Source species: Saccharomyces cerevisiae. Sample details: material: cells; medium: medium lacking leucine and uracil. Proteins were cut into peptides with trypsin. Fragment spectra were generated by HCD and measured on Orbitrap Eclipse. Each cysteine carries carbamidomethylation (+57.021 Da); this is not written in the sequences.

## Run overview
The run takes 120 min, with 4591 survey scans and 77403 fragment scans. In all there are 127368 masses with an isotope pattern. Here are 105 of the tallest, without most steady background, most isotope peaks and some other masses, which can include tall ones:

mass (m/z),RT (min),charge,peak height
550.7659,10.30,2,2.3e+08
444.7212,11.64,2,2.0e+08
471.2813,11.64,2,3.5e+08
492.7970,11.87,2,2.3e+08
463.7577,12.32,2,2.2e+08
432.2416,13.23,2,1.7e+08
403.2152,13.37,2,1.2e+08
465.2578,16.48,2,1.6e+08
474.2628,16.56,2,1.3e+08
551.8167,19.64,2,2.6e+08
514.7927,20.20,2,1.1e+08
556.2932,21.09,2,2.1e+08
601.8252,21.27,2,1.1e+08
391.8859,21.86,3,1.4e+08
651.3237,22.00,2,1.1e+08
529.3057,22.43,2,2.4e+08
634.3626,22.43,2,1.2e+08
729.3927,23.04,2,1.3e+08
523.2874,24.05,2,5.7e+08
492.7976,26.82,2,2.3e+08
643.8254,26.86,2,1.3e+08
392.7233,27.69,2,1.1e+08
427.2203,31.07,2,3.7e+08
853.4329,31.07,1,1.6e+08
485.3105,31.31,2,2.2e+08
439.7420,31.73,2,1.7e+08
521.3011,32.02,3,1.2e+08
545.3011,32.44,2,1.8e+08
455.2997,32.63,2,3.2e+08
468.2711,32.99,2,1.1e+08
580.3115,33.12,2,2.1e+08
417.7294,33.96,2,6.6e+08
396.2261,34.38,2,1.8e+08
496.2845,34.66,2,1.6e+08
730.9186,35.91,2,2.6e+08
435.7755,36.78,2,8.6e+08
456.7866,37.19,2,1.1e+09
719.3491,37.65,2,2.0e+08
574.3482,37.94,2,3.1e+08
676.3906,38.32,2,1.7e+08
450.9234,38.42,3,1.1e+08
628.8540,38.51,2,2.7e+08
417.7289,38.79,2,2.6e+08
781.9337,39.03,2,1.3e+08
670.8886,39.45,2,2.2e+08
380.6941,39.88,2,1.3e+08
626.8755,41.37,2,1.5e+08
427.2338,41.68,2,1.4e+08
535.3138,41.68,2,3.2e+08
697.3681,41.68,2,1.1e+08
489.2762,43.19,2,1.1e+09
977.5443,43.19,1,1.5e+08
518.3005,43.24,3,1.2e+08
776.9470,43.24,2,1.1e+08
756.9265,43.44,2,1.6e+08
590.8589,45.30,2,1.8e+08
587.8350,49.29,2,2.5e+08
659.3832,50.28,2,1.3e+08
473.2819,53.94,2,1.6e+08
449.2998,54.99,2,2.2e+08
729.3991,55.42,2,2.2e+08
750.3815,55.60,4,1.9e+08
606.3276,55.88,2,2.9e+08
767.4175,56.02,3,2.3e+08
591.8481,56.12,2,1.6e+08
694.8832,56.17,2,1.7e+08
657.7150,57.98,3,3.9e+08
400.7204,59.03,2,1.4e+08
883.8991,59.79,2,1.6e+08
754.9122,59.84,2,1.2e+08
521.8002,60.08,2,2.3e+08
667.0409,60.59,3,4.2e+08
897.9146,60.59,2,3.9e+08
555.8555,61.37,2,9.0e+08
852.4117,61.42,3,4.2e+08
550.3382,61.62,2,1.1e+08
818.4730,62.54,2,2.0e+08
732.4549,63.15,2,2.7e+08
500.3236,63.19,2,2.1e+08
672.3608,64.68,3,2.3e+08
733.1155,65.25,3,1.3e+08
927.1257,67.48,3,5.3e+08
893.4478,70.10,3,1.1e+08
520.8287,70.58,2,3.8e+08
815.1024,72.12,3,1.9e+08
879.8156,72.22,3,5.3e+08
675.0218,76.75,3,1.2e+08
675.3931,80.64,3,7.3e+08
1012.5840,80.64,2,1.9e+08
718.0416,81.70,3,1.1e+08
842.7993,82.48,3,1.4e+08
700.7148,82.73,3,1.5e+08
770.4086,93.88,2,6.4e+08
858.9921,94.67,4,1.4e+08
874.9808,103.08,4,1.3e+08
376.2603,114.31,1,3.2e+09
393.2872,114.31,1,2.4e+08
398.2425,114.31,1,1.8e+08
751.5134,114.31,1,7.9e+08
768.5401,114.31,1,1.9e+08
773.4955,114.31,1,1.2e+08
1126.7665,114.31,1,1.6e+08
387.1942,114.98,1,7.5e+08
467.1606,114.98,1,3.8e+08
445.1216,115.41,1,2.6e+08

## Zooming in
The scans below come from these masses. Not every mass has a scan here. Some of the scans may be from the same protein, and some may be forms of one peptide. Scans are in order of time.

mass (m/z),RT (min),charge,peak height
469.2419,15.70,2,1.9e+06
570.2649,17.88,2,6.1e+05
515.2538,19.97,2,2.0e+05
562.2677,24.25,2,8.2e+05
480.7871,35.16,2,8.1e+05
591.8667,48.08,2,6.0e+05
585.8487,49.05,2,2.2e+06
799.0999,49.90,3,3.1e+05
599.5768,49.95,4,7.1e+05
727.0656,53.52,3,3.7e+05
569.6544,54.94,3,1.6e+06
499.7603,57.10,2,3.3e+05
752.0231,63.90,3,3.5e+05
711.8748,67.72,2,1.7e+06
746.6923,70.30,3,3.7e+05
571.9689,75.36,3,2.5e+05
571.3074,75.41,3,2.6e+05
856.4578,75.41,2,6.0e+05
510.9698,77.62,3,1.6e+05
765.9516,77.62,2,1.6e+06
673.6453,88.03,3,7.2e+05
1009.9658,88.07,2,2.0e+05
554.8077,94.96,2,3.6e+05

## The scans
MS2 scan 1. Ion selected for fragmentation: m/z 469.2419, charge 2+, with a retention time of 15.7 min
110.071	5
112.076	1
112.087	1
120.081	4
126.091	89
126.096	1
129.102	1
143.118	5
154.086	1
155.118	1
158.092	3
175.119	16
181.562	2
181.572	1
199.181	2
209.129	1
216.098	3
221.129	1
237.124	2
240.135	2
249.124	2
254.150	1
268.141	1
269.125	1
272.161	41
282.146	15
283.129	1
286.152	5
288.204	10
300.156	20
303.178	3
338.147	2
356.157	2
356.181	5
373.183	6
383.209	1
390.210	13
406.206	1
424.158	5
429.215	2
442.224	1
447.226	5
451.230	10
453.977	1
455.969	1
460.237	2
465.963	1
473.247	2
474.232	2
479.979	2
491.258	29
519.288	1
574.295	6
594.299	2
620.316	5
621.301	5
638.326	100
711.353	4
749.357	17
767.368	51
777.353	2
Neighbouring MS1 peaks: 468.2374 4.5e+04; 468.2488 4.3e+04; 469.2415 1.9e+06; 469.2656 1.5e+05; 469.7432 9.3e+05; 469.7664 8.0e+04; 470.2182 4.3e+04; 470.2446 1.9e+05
Proposed sequence: K(+42.01)EFTSQR (0.75); or (+42.01)-KEFTSQR (0.20)
Same sequence; the site is what is uncertain.
From: Elongator complex protein 3 (ELP3, Q02908)
Explained peaks (top candidate): 175.119 y1, 303.178 y2, 390.210 y3, 491.258 y4, 638.326 y5, 767.368 y6, 300.156 b2, 447.226 b3, 158.092 y1-NH3, 286.152 y2-NH3, 373.183 y3-NH3, 473.247 y4-H2O, 474.232 y4-NH3, 620.316 y5-H2O, 621.301 y5-NH3, 749.357 y6-H2O, 282.146 b2-H2O, 283.129 b2-NH3, 429.215 b3-H2O, 143.118 a1, 272.161 a2, 460.237 p-H2O^2+, 216.098 int SQ, 221.129 int FT-CO, 249.124 int FT, 112.087 Imm-R-NH3, 120.081 Imm-F, 126.091 Imm-K(ac)-NH3

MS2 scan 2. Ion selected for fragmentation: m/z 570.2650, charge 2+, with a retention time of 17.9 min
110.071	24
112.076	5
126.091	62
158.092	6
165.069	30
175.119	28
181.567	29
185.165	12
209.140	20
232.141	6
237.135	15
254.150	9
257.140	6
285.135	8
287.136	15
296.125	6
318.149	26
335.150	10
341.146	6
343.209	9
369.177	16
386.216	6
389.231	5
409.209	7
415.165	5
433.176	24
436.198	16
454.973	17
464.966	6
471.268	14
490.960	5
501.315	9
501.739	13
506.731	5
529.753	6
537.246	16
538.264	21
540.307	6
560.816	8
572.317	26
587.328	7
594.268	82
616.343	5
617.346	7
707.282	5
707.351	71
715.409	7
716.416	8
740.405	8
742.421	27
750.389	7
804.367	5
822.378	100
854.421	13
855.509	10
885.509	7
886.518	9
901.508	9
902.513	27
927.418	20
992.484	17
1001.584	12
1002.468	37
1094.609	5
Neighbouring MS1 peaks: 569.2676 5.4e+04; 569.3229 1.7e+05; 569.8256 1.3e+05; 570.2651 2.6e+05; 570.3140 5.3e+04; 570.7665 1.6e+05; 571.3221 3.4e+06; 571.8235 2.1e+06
Proposed sequence: M(+15.99)K(+42.01)DLGTTCR (0.99)
From: Elongator complex protein 3 (ELP3, Q02908)
Explained peaks: 175.119 y1, 335.150 y2, 436.198 y3, 537.246 y4, 594.268 y5, 707.351 y6, 822.378 y7, 992.484 y8, 318.149 b2, 433.176 b3, 158.092 y1-NH3, 804.367 y7-H2O, 254.150 b2-CH4SO, 369.177 b3-CH4SO, 415.165 b3-H2O, 538.264 p-CH4SO^2+, 126.091 Imm-K(ac)-NH3

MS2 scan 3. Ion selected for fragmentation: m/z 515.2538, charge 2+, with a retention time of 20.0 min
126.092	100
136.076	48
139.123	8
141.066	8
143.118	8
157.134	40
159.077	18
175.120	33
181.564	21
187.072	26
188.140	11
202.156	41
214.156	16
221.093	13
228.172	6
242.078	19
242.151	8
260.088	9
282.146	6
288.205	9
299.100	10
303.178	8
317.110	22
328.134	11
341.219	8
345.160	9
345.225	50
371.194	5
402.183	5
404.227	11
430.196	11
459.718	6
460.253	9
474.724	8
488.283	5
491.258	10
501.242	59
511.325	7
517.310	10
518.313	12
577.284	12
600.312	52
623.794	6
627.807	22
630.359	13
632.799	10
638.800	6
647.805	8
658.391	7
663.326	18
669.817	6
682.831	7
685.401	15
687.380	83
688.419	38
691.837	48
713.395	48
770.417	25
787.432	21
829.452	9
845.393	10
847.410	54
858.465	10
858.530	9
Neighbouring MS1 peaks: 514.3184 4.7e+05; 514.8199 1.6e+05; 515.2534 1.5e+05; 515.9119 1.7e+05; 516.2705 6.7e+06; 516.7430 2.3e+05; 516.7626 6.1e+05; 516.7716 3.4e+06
Proposed sequence: unknown

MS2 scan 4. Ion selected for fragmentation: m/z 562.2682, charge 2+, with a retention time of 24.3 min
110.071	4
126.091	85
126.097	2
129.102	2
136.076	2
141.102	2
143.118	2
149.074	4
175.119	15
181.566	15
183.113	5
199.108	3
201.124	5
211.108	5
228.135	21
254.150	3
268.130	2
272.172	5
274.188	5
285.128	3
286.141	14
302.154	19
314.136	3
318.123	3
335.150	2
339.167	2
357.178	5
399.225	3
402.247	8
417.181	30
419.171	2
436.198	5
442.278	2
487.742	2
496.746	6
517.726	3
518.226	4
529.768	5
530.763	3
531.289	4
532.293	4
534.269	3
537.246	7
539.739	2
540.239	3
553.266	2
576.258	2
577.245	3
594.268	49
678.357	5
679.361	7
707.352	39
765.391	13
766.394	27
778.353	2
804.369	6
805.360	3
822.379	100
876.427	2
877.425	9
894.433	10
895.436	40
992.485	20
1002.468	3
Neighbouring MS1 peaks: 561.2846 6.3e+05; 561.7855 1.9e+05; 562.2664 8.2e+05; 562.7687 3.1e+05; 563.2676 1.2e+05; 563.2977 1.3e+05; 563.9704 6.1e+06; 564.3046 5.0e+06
Relative to scan 2, the neutral mass is about 15.99 Da lighter. Recurring here: that scan's y1, y2, y3, y4, y5, y6, y7 and y8. Shifted by that mass: scan 2's b2 to 302.154, b3 to 417.181.
Proposed sequence: MK(+42.01)DLGTTCR (0.99)
From: Elongator complex protein 3 (ELP3, Q02908)
Explained peaks: 175.119 y1, 335.150 y2, 436.198 y3, 537.246 y4, 594.268 y5, 707.352 y6, 822.379 y7, 992.485 y8, 496.746 y8^2+, 302.154 b2, 417.181 b3, 318.123 y2-NH3, 419.171 y3-NH3, 576.258 y5-H2O, 577.245 y5-NH3, 804.369 y7-H2O, 805.360 y7-NH3, 487.742 y8-H2O^2+, 285.128 b2-NH3, 553.266 p-H2O^2+, 286.141 int K(+42.01)D, 399.225 int K(+42.01)DL, 126.091 Imm-K(ac)-NH3, 143.118 Imm-K(ac)

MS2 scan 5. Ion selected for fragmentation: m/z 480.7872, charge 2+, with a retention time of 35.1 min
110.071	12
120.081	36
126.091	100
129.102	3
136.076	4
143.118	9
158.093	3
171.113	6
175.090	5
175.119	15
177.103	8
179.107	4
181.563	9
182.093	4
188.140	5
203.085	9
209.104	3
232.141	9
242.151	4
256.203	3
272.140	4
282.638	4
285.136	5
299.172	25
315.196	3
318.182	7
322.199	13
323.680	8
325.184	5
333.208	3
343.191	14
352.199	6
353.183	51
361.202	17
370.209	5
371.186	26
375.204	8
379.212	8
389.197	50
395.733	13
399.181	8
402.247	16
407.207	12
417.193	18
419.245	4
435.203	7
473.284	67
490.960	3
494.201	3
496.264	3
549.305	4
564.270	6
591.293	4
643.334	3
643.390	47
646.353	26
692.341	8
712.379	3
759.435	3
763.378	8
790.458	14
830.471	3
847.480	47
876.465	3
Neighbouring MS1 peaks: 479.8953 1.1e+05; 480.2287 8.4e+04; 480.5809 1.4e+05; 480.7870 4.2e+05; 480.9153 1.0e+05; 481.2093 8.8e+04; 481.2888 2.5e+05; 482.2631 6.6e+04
Proposed sequence: LGFK(+42.01)AK(+42.01)GR (0.90)
From: ATP-dependent (S)-NAD(P)H-hydrate dehydratase (NNR2, P36059)
Explained peaks: 175.119 y1, 232.141 y2, 402.247 y3, 473.284 y4, 643.390 y5, 322.199 y5^2+, 790.458 y6, 395.733 y6^2+, 847.480 y7, 171.113 b2, 318.182 b3, 158.093 y1-NH3, 143.118 a2, 299.172 int AK(+42.01)G, 375.204 int GFK(+42.01), 120.081 Imm-F, 126.091 Imm-K(ac)-NH3

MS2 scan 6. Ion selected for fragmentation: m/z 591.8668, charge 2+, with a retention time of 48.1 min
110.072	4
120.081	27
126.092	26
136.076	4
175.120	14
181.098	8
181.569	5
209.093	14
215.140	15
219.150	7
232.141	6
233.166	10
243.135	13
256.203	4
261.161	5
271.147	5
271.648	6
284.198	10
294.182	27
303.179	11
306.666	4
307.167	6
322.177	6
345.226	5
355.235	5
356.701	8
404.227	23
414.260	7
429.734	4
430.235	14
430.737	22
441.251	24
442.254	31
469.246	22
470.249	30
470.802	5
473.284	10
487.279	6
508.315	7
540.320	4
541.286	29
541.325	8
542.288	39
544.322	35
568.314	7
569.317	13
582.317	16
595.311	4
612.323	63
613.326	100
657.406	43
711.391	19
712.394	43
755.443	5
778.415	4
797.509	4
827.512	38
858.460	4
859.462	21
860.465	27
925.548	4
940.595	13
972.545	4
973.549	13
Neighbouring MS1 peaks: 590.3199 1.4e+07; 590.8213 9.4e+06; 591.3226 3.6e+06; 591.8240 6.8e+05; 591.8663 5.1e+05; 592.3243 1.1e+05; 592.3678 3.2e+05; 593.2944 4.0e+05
Proposed sequence: ELIK(+42.01)LAQK(+42.01)R (0.90)
From: ATP-dependent (S)-NAD(P)H-hydrate dehydratase (NNR2, P36059)
Explained peaks: 175.120 y1, 345.226 y2, 473.284 y3, 544.322 y4, 657.406 y5, 827.512 y6, 414.260 y6^2+, 940.595 y7, 470.802 y7^2+, 243.135 b2, 508.315 b4-H2O, 215.140 a2, 355.235 int K(+42.01)LA, 126.092 Imm-K(ac)-NH3

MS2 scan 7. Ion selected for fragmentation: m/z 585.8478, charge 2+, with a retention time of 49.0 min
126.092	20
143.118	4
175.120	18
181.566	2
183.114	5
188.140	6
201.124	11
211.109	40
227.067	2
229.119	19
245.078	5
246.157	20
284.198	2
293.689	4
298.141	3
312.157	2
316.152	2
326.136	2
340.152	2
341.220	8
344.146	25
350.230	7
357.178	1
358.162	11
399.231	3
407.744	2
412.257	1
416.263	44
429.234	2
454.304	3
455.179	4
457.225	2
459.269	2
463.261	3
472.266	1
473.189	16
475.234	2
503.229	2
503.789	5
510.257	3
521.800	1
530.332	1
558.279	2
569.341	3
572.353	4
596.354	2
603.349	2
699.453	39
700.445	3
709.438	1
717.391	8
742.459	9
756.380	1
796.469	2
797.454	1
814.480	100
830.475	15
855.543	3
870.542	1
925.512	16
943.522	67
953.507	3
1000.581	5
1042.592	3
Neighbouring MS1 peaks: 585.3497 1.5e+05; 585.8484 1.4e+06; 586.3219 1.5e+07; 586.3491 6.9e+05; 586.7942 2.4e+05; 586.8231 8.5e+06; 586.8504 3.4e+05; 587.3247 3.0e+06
Proposed sequence: K(+42.01)K(+42.01)INSLLDR (0.40); or something unlisted (0.60)
From: ATP-dependent (S)-NAD(P)H-hydrate dehydratase (NNR2, P36059), if the peptide is right
Explained peaks: 175.120 y1, 603.349 y5, 717.391 y6, 830.475 y7, 1000.581 y8, 341.220 b2, 454.304 b3, 143.118 a1, 126.092 Imm-K(ac)-NH3

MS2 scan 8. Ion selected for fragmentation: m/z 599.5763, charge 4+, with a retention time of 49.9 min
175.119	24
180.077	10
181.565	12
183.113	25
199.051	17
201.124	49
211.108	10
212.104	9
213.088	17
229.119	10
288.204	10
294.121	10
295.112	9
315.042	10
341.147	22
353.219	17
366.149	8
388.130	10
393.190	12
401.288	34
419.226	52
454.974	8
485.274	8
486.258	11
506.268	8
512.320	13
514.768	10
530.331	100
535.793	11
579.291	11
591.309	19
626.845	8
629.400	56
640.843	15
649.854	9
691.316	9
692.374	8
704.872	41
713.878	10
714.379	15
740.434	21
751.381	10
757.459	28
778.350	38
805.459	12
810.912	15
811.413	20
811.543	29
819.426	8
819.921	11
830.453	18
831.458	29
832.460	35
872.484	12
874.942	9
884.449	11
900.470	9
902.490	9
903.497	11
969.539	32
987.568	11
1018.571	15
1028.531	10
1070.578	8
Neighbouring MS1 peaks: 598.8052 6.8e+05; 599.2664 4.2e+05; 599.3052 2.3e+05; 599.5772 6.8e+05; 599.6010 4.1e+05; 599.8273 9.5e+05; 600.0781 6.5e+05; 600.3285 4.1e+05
Proposed sequence: EVGIQEVHHK(+42.01)VQPDQVELIR (0.99)
From: Elongator complex protein 3 (ELP3, Q02908)
Explained peaks: 175.119 y1, 288.204 y2, 401.288 y3, 530.331 y4, 629.400 y5, 757.459 y6, 872.484 y7, 969.539 y8, 485.274 y8^2+, 229.119 b2, 649.854 b11^2+, 713.878 b12^2+, 819.921 b14^2+, 512.320 y4-H2O, 740.434 y6-NH3, 211.108 b2-H2O, 591.309 b10-H2O^2+, 640.843 b11-H2O^2+, 704.872 b12-H2O^2+, 810.912 b14-H2O^2+, 874.942 b15-H2O^2+, 201.124 a2, 213.088 int PD, 341.147 int QPD, 714.379 b12^2+ iso1, 811.413 b14-H2O^2+ iso1

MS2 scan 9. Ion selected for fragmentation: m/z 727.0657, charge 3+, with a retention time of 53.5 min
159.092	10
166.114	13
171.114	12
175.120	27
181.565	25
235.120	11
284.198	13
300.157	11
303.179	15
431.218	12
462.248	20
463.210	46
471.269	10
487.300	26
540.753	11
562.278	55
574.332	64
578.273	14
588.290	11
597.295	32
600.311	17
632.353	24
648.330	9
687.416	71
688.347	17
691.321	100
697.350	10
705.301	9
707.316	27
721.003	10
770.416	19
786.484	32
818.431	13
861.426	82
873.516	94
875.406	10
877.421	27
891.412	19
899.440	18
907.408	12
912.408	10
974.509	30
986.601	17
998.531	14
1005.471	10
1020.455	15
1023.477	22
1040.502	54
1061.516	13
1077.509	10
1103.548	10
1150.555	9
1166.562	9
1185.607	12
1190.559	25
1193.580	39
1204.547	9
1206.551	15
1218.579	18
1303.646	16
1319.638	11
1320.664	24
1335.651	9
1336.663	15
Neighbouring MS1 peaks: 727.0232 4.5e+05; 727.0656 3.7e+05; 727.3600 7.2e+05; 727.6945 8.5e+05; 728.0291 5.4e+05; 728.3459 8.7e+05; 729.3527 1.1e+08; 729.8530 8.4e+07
Proposed sequence: IAK(+42.01)EEHGSEK(+42.01)ISVISGVGVR (0.35); or something unlisted (0.65)
From: Elongator complex protein 3 (ELP3, Q02908), if the peptide is right
Explained peaks: 175.120 y1, 487.300 y5, 574.332 y6, 687.416 y7, 786.484 y8, 873.516 y9, 986.601 y10, 1023.477 b9, 1193.580 b10, 597.295 b10^2+, 697.350 b12^2+, 1005.471 b9-H2O, 588.290 b10-H2O^2+, 688.347 b12-H2O^2+

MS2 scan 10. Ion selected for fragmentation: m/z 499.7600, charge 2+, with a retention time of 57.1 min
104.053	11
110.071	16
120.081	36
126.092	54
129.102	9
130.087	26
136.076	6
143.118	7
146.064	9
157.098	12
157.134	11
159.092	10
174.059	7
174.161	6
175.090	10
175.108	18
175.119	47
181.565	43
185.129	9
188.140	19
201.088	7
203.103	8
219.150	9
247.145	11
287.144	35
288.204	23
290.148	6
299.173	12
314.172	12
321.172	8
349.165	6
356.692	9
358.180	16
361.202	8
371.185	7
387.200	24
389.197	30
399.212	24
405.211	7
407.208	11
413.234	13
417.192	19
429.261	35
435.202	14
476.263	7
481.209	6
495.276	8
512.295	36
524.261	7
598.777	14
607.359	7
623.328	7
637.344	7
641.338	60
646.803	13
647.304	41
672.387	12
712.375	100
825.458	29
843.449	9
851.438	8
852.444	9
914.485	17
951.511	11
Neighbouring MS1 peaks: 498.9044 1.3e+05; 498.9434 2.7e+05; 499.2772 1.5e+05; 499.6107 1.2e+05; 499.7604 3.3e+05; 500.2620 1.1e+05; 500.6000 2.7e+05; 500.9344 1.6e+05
Proposed sequence: (+42.01)-MLAELSHR (0.99)
From: ATP-dependent (S)-NAD(P)H-hydrate dehydratase (NNR2, P36059)
Explained peaks: 175.119 y1, 399.212 y3, 512.295 y4, 641.338 y5, 321.172 y5^2+, 712.375 y6, 356.692 y6^2+, 825.458 y7, 413.234 y7^2+, 174.059 b1, 287.144 b2, 358.180 b3, 623.328 y5-H2O, 146.064 a1, 314.172 int LAE, 104.053 Imm-M, 110.071 Imm-H

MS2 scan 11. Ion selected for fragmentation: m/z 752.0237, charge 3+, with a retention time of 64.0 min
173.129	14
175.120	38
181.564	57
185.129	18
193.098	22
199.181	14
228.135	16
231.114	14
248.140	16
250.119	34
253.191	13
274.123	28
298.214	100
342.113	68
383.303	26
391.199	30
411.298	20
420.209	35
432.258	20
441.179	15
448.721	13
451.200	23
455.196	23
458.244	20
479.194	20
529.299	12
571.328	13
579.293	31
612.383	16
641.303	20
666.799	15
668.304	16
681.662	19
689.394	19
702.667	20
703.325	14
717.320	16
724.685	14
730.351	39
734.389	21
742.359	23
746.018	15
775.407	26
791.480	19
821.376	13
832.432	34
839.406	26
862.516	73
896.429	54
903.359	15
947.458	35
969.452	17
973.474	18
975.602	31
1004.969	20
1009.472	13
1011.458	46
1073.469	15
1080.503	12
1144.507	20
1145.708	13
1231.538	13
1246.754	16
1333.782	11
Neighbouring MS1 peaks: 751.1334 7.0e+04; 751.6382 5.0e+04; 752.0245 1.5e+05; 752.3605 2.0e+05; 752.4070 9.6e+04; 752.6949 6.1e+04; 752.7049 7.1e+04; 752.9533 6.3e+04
Proposed sequence: NYYGK(+42.01)LGYELDGPYM(+15.99)SK(+42.01)R (0.90)
From: Elongator complex protein 3 (ELP3, Q02908)
Explained peaks: 175.120 y1, 432.258 y3, 579.293 y4, 742.359 y5, 839.406 y6, 420.209 y6^2+, 896.429 y7, 448.721 y7^2+, 1011.458 y8, 441.179 b3, 668.304 b5, 391.199 b6^2+, 775.407 y6-CH4SO, 832.432 y7-CH4SO, 947.458 y8-CH4SO, 821.376 b7-NH3, 250.119 a2, 746.018 p-H2O^3+

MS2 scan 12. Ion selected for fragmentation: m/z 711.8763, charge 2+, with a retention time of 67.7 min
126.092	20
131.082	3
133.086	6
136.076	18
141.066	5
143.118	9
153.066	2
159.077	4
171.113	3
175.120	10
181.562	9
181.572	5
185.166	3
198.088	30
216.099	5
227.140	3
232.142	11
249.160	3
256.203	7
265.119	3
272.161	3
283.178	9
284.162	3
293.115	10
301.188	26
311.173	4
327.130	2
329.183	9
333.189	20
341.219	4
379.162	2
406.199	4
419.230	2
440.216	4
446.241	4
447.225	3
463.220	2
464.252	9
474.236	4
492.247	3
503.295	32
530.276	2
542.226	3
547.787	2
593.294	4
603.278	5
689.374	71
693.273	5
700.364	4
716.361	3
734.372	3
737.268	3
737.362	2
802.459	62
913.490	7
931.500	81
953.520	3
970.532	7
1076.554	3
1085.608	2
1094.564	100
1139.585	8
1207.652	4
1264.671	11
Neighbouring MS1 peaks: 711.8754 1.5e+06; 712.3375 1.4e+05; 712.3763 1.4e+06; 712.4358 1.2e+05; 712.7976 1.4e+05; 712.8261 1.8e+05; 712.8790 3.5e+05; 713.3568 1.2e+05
Proposed sequence: GTGLYELWK(+42.01)TGR (0.99)
From: Elongator complex protein 3 (ELP3, Q02908)
Explained peaks: 175.120 y1, 232.142 y2, 333.189 y3, 503.295 y4, 689.374 y5, 802.459 y6, 931.500 y7, 1094.564 y8, 547.787 y8^2+, 1207.652 y9, 1264.671 y10, 159.077 b2, 216.099 b3, 329.183 b4, 492.247 b5, 734.372 b7, 913.490 y7-H2O, 1076.554 y8-H2O, 141.066 b2-H2O, 198.088 b3-H2O, 311.173 b4-H2O, 474.236 b5-H2O, 603.278 b6-H2O, 716.361 b7-H2O, 131.082 a2, 301.188 a4, 464.252 a5, 171.113 int GL, 265.119 int YE-CO, 272.161 int K(+42.01)T, 293.115 int YE, 406.199 int LYE, 463.220 int GLYE, 126.092 Imm-K(ac)-NH3, 136.076 Imm-Y, 143.118 Imm-K(ac)

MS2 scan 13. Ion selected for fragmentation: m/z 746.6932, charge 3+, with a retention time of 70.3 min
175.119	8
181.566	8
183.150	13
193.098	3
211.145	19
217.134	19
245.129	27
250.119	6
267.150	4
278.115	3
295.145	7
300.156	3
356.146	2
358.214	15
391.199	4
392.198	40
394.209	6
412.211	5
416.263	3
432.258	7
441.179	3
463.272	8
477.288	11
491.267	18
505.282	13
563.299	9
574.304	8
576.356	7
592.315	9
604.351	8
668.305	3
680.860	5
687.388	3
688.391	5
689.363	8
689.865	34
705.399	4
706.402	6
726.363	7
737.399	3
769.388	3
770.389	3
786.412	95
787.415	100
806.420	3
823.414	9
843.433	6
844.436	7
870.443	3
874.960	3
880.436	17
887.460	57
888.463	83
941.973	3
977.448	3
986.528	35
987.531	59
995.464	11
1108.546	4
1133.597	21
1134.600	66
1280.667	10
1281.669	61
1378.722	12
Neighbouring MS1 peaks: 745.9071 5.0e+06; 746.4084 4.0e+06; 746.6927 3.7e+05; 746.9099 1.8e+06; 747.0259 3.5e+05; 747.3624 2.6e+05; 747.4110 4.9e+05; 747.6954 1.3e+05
Proposed sequence: NYYGK(+42.01)LGYELDGPYMSK(+42.01)R (0.40); or something unlisted (0.60)
From: Elongator complex protein 3 (ELP3, Q02908), if the peptide is right
Explained peaks: 175.119 y1, 432.258 y3, 563.299 y4, 726.363 y5, 823.414 y6, 412.211 y6^2+, 880.436 y7, 995.464 y8, 1108.546 y9, 278.115 b2, 441.179 b3, 668.305 b5, 391.199 b6^2+, 977.448 y8-H2O, 250.119 a2

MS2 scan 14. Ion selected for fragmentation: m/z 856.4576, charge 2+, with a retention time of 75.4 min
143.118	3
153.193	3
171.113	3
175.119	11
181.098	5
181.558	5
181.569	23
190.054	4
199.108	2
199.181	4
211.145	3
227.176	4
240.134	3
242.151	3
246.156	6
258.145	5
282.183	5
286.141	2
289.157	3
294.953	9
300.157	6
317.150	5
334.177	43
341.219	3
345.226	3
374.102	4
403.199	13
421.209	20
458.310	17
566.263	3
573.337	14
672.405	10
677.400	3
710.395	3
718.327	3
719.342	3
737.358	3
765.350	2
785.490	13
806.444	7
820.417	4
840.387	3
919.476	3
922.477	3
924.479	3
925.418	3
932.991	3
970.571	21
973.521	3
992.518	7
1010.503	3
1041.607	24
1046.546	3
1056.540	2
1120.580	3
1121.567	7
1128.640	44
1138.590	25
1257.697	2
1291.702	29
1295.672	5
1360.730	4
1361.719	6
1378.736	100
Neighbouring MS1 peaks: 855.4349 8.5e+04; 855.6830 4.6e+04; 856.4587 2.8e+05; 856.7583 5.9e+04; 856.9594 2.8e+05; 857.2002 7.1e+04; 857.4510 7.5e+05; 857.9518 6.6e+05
Proposed sequence: YK(+42.01)SYSANALVDLVAR (0.99)
From: Elongator complex protein 3 (ELP3, Q02908)
Explained peaks: 175.119 y1, 246.156 y2, 345.226 y3, 458.310 y4, 573.337 y5, 672.405 y6, 785.490 y7, 970.571 y9, 1041.607 y10, 1128.640 y11, 1291.702 y12, 1378.736 y13, 334.177 b2, 421.209 b3, 1360.730 y13-H2O, 1361.719 y13-NH3, 317.150 b2-NH3, 403.199 b3-H2O, 566.263 b4-H2O, 1121.567 b10-H2O, 171.113 int VA, 240.134 int K(+42.01)S-H2O, 258.145 int K(+42.01)S, 143.118 Imm-K(ac)

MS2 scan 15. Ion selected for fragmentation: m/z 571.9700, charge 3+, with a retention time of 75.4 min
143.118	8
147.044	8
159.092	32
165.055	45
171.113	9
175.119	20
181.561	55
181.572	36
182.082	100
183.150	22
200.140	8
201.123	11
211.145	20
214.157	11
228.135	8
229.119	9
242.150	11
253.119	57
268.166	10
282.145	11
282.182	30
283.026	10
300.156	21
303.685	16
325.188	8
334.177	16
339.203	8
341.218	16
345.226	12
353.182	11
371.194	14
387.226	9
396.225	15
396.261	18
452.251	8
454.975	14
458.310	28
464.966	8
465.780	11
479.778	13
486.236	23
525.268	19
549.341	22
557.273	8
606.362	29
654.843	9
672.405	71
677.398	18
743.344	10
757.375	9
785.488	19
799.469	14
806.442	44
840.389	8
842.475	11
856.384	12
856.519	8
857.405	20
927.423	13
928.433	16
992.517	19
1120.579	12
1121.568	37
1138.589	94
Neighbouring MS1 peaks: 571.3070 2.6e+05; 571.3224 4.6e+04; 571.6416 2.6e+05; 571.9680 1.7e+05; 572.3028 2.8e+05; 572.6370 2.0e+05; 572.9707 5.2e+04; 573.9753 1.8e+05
Proposed sequence: YK(+42.01)SYSAN(+0.98)ALVDLVAR isolated at M+1 (0.70); or YK(+42.01)SYSANALVDLVAR isolated at M+2 (0.20)
Deamidation and a 13C precursor both add about 1 Da.
From: Elongator complex protein 3 (ELP3, Q02908)
Explained peaks (top candidate): 175.119 y1, 345.226 y3, 458.310 y4, 672.405 y6, 785.488 y7, 856.519 y8, 334.177 b2, 143.118 Imm-K(ac)

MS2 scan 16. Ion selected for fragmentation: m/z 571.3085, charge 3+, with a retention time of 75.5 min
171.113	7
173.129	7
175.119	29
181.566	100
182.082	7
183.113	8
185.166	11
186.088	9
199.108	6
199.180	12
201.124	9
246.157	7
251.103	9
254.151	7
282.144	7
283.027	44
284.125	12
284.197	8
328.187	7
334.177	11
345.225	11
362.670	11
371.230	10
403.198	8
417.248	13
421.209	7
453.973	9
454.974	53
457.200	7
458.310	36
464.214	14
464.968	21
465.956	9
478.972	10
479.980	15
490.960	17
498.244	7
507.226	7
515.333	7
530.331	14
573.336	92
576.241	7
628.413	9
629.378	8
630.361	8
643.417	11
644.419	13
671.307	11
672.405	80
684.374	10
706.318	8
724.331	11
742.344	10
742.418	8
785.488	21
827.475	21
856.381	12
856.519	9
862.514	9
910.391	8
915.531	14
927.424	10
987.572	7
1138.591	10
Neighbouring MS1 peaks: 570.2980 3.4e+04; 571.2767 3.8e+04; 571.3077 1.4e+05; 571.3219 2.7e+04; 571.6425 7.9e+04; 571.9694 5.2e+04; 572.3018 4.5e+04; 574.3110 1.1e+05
The same neutral mass as scan 14, in a different charge state and at about the same time. The peaks in common include that scan's b3, y1, y2, y3, y4, y5, y6 and y7.
Proposed sequence: YK(+42.01)SYSANALVDLVAR (0.85); or (+42.01)-YKSYSANALVDLVAR (0.15)
Same sequence; the site is what is uncertain.
From: Elongator complex protein 3 (ELP3, Q02908)
Explained peaks (top candidate): 175.119 y1, 246.157 y2, 345.225 y3, 458.310 y4, 573.336 y5, 672.405 y6, 785.488 y7, 856.519 y8, 334.177 b2, 421.209 b3, 671.307 b5, 742.344 b6, 856.381 b7, 927.424 b8, 464.214 b8^2+, 403.198 b3-H2O, 284.125 b4-NH3^2+, 724.331 b6-H2O, 362.670 b6-H2O^2+, 910.391 b8-NH3, 171.113 int VA, 186.088 int AN, 251.103 int SY, 284.197 int ALV, 328.187 int LVD

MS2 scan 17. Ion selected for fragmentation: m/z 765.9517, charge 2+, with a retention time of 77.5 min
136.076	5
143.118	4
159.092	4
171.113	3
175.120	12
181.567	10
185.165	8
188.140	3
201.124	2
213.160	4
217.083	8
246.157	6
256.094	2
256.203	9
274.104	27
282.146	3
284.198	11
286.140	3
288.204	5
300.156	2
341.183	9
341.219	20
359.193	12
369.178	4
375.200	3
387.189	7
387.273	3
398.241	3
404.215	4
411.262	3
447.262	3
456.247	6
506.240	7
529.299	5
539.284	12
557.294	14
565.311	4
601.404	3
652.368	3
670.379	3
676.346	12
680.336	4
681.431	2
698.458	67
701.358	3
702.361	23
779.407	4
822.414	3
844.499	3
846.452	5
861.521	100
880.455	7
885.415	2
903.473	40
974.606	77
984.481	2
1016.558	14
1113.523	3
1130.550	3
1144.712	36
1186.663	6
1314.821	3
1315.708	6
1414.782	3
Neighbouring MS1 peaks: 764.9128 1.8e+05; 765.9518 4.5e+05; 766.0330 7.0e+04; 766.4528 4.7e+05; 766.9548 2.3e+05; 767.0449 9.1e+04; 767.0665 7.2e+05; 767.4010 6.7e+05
Proposed sequence: TDGLK(+42.01)IYPTLVIR (0.99)
From: Elongator complex protein 3 (ELP3, Q02908)
Explained peaks: 175.120 y1, 288.204 y2, 387.273 y3, 601.404 y5, 698.458 y6, 861.521 y7, 974.606 y8, 1144.712 y9, 1314.821 y11, 217.083 b2, 274.104 b3, 387.189 b4, 557.294 b5, 670.379 b6, 681.431 y6-NH3, 341.219 y6-NH3^2+, 844.499 y7-NH3, 256.094 b3-H2O, 369.178 b4-H2O, 539.284 b5-H2O, 652.368 b6-H2O, 359.193 a4, 529.299 a5, 171.113 int GL, 185.165 int LV-CO, 213.160 int LV, 256.203 int LK(+42.01)-CO, 284.198 int LK(+42.01), 286.140 int DGL, 411.262 int PTLV, 447.262 int K(+42.01)IY, 456.247 int DGLK(+42.01), 136.076 Imm-Y, 143.118 Imm-K(ac)

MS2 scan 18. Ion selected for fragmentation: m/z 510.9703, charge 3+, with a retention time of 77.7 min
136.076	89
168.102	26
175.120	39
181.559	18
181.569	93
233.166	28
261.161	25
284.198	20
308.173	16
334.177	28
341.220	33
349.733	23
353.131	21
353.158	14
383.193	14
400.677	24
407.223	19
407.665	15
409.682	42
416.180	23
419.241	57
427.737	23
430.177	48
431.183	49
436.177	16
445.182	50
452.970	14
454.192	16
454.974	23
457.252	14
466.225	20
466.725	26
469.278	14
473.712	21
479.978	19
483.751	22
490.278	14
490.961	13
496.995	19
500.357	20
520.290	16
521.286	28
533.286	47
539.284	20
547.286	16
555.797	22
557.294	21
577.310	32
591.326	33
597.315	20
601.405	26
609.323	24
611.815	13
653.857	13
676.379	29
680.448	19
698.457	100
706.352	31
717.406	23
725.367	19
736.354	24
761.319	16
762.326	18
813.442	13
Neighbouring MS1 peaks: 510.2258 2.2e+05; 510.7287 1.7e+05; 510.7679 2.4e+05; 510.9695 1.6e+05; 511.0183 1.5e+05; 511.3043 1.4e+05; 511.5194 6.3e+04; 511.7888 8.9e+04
Same neutral mass as scan 17, in a different charge state and at about the same time. Recurring here: that scan's b5, y1, y5 and y6.
Proposed sequence: TDGLK(+42.01)IYPTLVIR (0.85); or something unlisted (0.15)
From: Elongator complex protein 3 (ELP3, Q02908)
Explained peaks: 175.120 y1, 500.357 y4, 601.405 y5, 698.457 y6, 349.733 y6^2+, 557.294 b5, 680.448 y6-H2O, 341.220 y6-NH3^2+, 539.284 b5-H2O, 136.076 Imm-Y

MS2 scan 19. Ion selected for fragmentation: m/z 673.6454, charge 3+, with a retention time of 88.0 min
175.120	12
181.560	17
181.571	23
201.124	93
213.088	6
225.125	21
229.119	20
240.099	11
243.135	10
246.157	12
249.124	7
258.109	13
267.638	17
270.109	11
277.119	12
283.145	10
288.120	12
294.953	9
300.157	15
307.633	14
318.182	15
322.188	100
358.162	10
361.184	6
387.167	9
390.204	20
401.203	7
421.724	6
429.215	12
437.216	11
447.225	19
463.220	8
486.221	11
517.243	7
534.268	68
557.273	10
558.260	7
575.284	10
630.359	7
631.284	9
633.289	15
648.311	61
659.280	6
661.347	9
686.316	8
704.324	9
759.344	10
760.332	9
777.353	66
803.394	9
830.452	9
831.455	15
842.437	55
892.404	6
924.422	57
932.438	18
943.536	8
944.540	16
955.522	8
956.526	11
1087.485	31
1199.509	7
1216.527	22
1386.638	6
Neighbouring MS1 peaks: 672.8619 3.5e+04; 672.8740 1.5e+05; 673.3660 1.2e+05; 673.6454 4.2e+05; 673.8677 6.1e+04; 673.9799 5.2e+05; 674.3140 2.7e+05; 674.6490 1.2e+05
Proposed sequence: DIEQFK(+42.01)EYFENPDFR (0.99)
From: Elongator complex protein 3 (ELP3, Q02908)
Explained peaks: 175.120 y1, 322.188 y2, 437.216 y3, 534.268 y4, 267.638 y4^2+, 648.311 y5, 777.353 y6, 924.422 y7, 1087.485 y8, 1216.527 y9, 1386.638 y10, 229.119 b2, 358.162 b3, 486.221 b4, 633.289 b5, 803.394 b6, 932.438 b7, 686.316 b10^2+, 517.243 y4-NH3, 631.284 y5-NH3, 759.344 y6-H2O, 760.332 y6-NH3, 1199.509 y9-NH3, 201.124 a2, 213.088 int PD, 225.125 int IE-H2O, 240.099 int EQ-H2O, 243.135 int IE, 249.124 int FE-CO, 258.109 int EQ, 277.119 int FE, 300.157 int K(+42.01)E, 318.182 int FK(+42.01), 429.215 int FK(+42.01)E-H2O, 447.225 int FK(+42.01)E, 463.220 int K(+42.01)EY, 575.284 int EQFK(+42.01)

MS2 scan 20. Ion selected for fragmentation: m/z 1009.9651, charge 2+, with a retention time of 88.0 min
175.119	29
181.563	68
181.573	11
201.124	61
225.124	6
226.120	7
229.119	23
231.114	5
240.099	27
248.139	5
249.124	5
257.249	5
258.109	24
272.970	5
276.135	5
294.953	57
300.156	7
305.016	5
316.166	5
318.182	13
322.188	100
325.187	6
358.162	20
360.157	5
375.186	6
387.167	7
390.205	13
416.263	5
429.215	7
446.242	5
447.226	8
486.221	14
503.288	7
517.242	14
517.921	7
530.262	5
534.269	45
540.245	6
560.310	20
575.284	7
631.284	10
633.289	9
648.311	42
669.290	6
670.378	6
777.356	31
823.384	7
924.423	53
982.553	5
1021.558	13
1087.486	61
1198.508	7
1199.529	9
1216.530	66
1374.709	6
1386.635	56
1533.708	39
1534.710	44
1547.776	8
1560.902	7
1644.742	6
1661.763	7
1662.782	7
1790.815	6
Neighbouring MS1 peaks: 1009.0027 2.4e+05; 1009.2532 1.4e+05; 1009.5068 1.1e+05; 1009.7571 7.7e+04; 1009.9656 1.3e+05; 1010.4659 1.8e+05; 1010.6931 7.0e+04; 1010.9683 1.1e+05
The same neutral mass as scan 19, in a different charge state and at about the same time. The peaks in common include that scan's y2, y4, y5, y6, y7, y8, y9 and y10.
Proposed sequence: DIEQFK(+42.01)EYFENPDFR (0.99)
From: Elongator complex protein 3 (ELP3, Q02908)
Explained peaks: 175.119 y1, 322.188 y2, 534.269 y4, 648.311 y5, 777.356 y6, 924.423 y7, 1087.486 y8, 1216.530 y9, 1386.635 y10, 1533.708 y11, 1661.763 y12, 1790.815 y13, 229.119 b2, 358.162 b3, 486.221 b4, 633.289 b5, 517.242 y4-NH3, 631.284 y5-NH3, 1644.742 y12-NH3, 201.124 a2, 240.099 int EQ-H2O, 248.139 int QF-CO, 258.109 int EQ, 276.135 int QF, 300.156 int K(+42.01)E, 318.182 int FK(+42.01), 360.157 int PDF, 429.215 int FK(+42.01)E-H2O, 446.242 int QFK(+42.01), 447.226 int FK(+42.01)E, 575.284 int EQFK(+42.01), 1534.710 y11 iso1

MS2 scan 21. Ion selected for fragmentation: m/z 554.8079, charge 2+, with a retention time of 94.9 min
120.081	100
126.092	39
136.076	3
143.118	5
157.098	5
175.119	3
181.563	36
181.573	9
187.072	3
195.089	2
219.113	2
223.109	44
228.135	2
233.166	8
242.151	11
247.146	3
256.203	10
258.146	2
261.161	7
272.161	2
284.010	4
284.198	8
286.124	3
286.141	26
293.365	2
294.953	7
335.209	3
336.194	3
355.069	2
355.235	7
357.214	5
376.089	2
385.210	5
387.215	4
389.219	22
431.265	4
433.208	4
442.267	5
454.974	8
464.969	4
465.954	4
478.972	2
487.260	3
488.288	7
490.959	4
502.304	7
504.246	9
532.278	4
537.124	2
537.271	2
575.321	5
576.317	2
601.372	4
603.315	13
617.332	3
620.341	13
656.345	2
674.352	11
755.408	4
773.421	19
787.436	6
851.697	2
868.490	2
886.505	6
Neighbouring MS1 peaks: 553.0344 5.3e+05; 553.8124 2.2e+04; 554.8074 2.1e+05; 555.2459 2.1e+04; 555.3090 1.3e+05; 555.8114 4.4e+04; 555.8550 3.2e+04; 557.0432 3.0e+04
Proposed sequence: VGEVFAK(+42.01)LFG (0.99)
From: ATP-dependent (S)-NAD(P)H-hydrate dehydratase (NNR2, P36059)
Explained peaks: 223.109 y2, 336.194 y3, 157.098 b2, 286.141 b3, 385.210 b4, 532.278 b5, 603.315 b6, 773.421 b7, 387.215 b7^2+, 886.505 b8, 488.288 y4-H2O, 755.408 b7-H2O, 868.490 b8-H2O, 258.146 a3, 357.214 a4, 575.321 a6, 187.072 int GE, 219.113 int FA, 233.166 int LF-CO, 242.151 int AK(+42.01), 247.146 int VF, 256.203 int K(+42.01)L-CO, 261.161 int LF, 284.198 int K(+42.01)L, 355.235 int AK(+42.01)L, 389.219 int FAK(+42.01), 431.265 int K(+42.01)LF, 433.208 int GEVF, 502.304 int FAK(+42.01)L, 120.081 Imm-F, 126.092 Imm-K(ac)-NH3, 143.118 Imm-K(ac)

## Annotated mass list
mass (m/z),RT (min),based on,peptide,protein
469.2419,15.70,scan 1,K(+42.01)EFTSQR (site uncertain),ELP3
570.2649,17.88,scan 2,M(+15.99)K(+42.01)DLGTTCR,ELP3
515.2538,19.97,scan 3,unassigned,-
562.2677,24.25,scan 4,MK(+42.01)DLGTTCR,ELP3
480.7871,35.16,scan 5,LGFK(+42.01)AK(+42.01)GR,NNR2
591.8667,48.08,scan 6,ELIK(+42.01)LAQK(+42.01)R,NNR2
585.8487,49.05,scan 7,K(+42.01)K(+42.01)INSLLDR (only a guess),"NNR2, if the peptide is right"
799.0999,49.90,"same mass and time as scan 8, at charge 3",EVGIQEVHHK(+42.01)VQPDQVELIR,ELP3
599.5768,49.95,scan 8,EVGIQEVHHK(+42.01)VQPDQVELIR,ELP3
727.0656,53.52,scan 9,IAK(+42.01)EEHGSEK(+42.01)ISVISGVGVR (only a guess),"ELP3, if the peptide is right"
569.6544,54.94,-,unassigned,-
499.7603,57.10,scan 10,(+42.01)-MLAELSHR,NNR2
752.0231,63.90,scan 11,NYYGK(+42.01)LGYELDGPYM(+15.99)SK(+42.01)R,ELP3
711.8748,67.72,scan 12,GTGLYELWK(+42.01)TGR,ELP3
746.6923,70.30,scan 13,NYYGK(+42.01)LGYELDGPYMSK(+42.01)R (only a guess),"ELP3, if the peptide is right"
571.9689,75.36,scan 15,YK(+42.01)SYSAN(+0.98)ALVDLVAR isolated at M+1 (uncertain),ELP3
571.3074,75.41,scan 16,YK(+42.01)SYSANALVDLVAR (site uncertain),ELP3
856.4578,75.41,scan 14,YK(+42.01)SYSANALVDLVAR,ELP3
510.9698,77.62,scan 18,TDGLK(+42.01)IYPTLVIR,ELP3
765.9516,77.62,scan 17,TDGLK(+42.01)IYPTLVIR,ELP3
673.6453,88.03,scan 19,DIEQFK(+42.01)EYFENPDFR,ELP3
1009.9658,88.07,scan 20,DIEQFK(+42.01)EYFENPDFR,ELP3
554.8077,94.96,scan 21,VGEVFAK(+42.01)LFG,NNR2

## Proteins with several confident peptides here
- Scans 1, 2, 4, 8, 11, 12, 14, 15, 16, 17, 18, 19 and 20: 8 peptides of Elongator complex protein 3 (ELP3, Q02908). These scans cover residues 306-360, 400-408, 414-433, 473-479 and 539-556 of its 557 residues. Scans 9 and 13 may belong here too.
- Scans 5, 6, 10 and 21: 4 peptides of ATP-dependent (S)-NAD(P)H-hydrate dehydratase (NNR2, P36059). These scans cover residues 1-17, 310-317 and 328-337 of its 337 residues. Scan 7 may belong here too.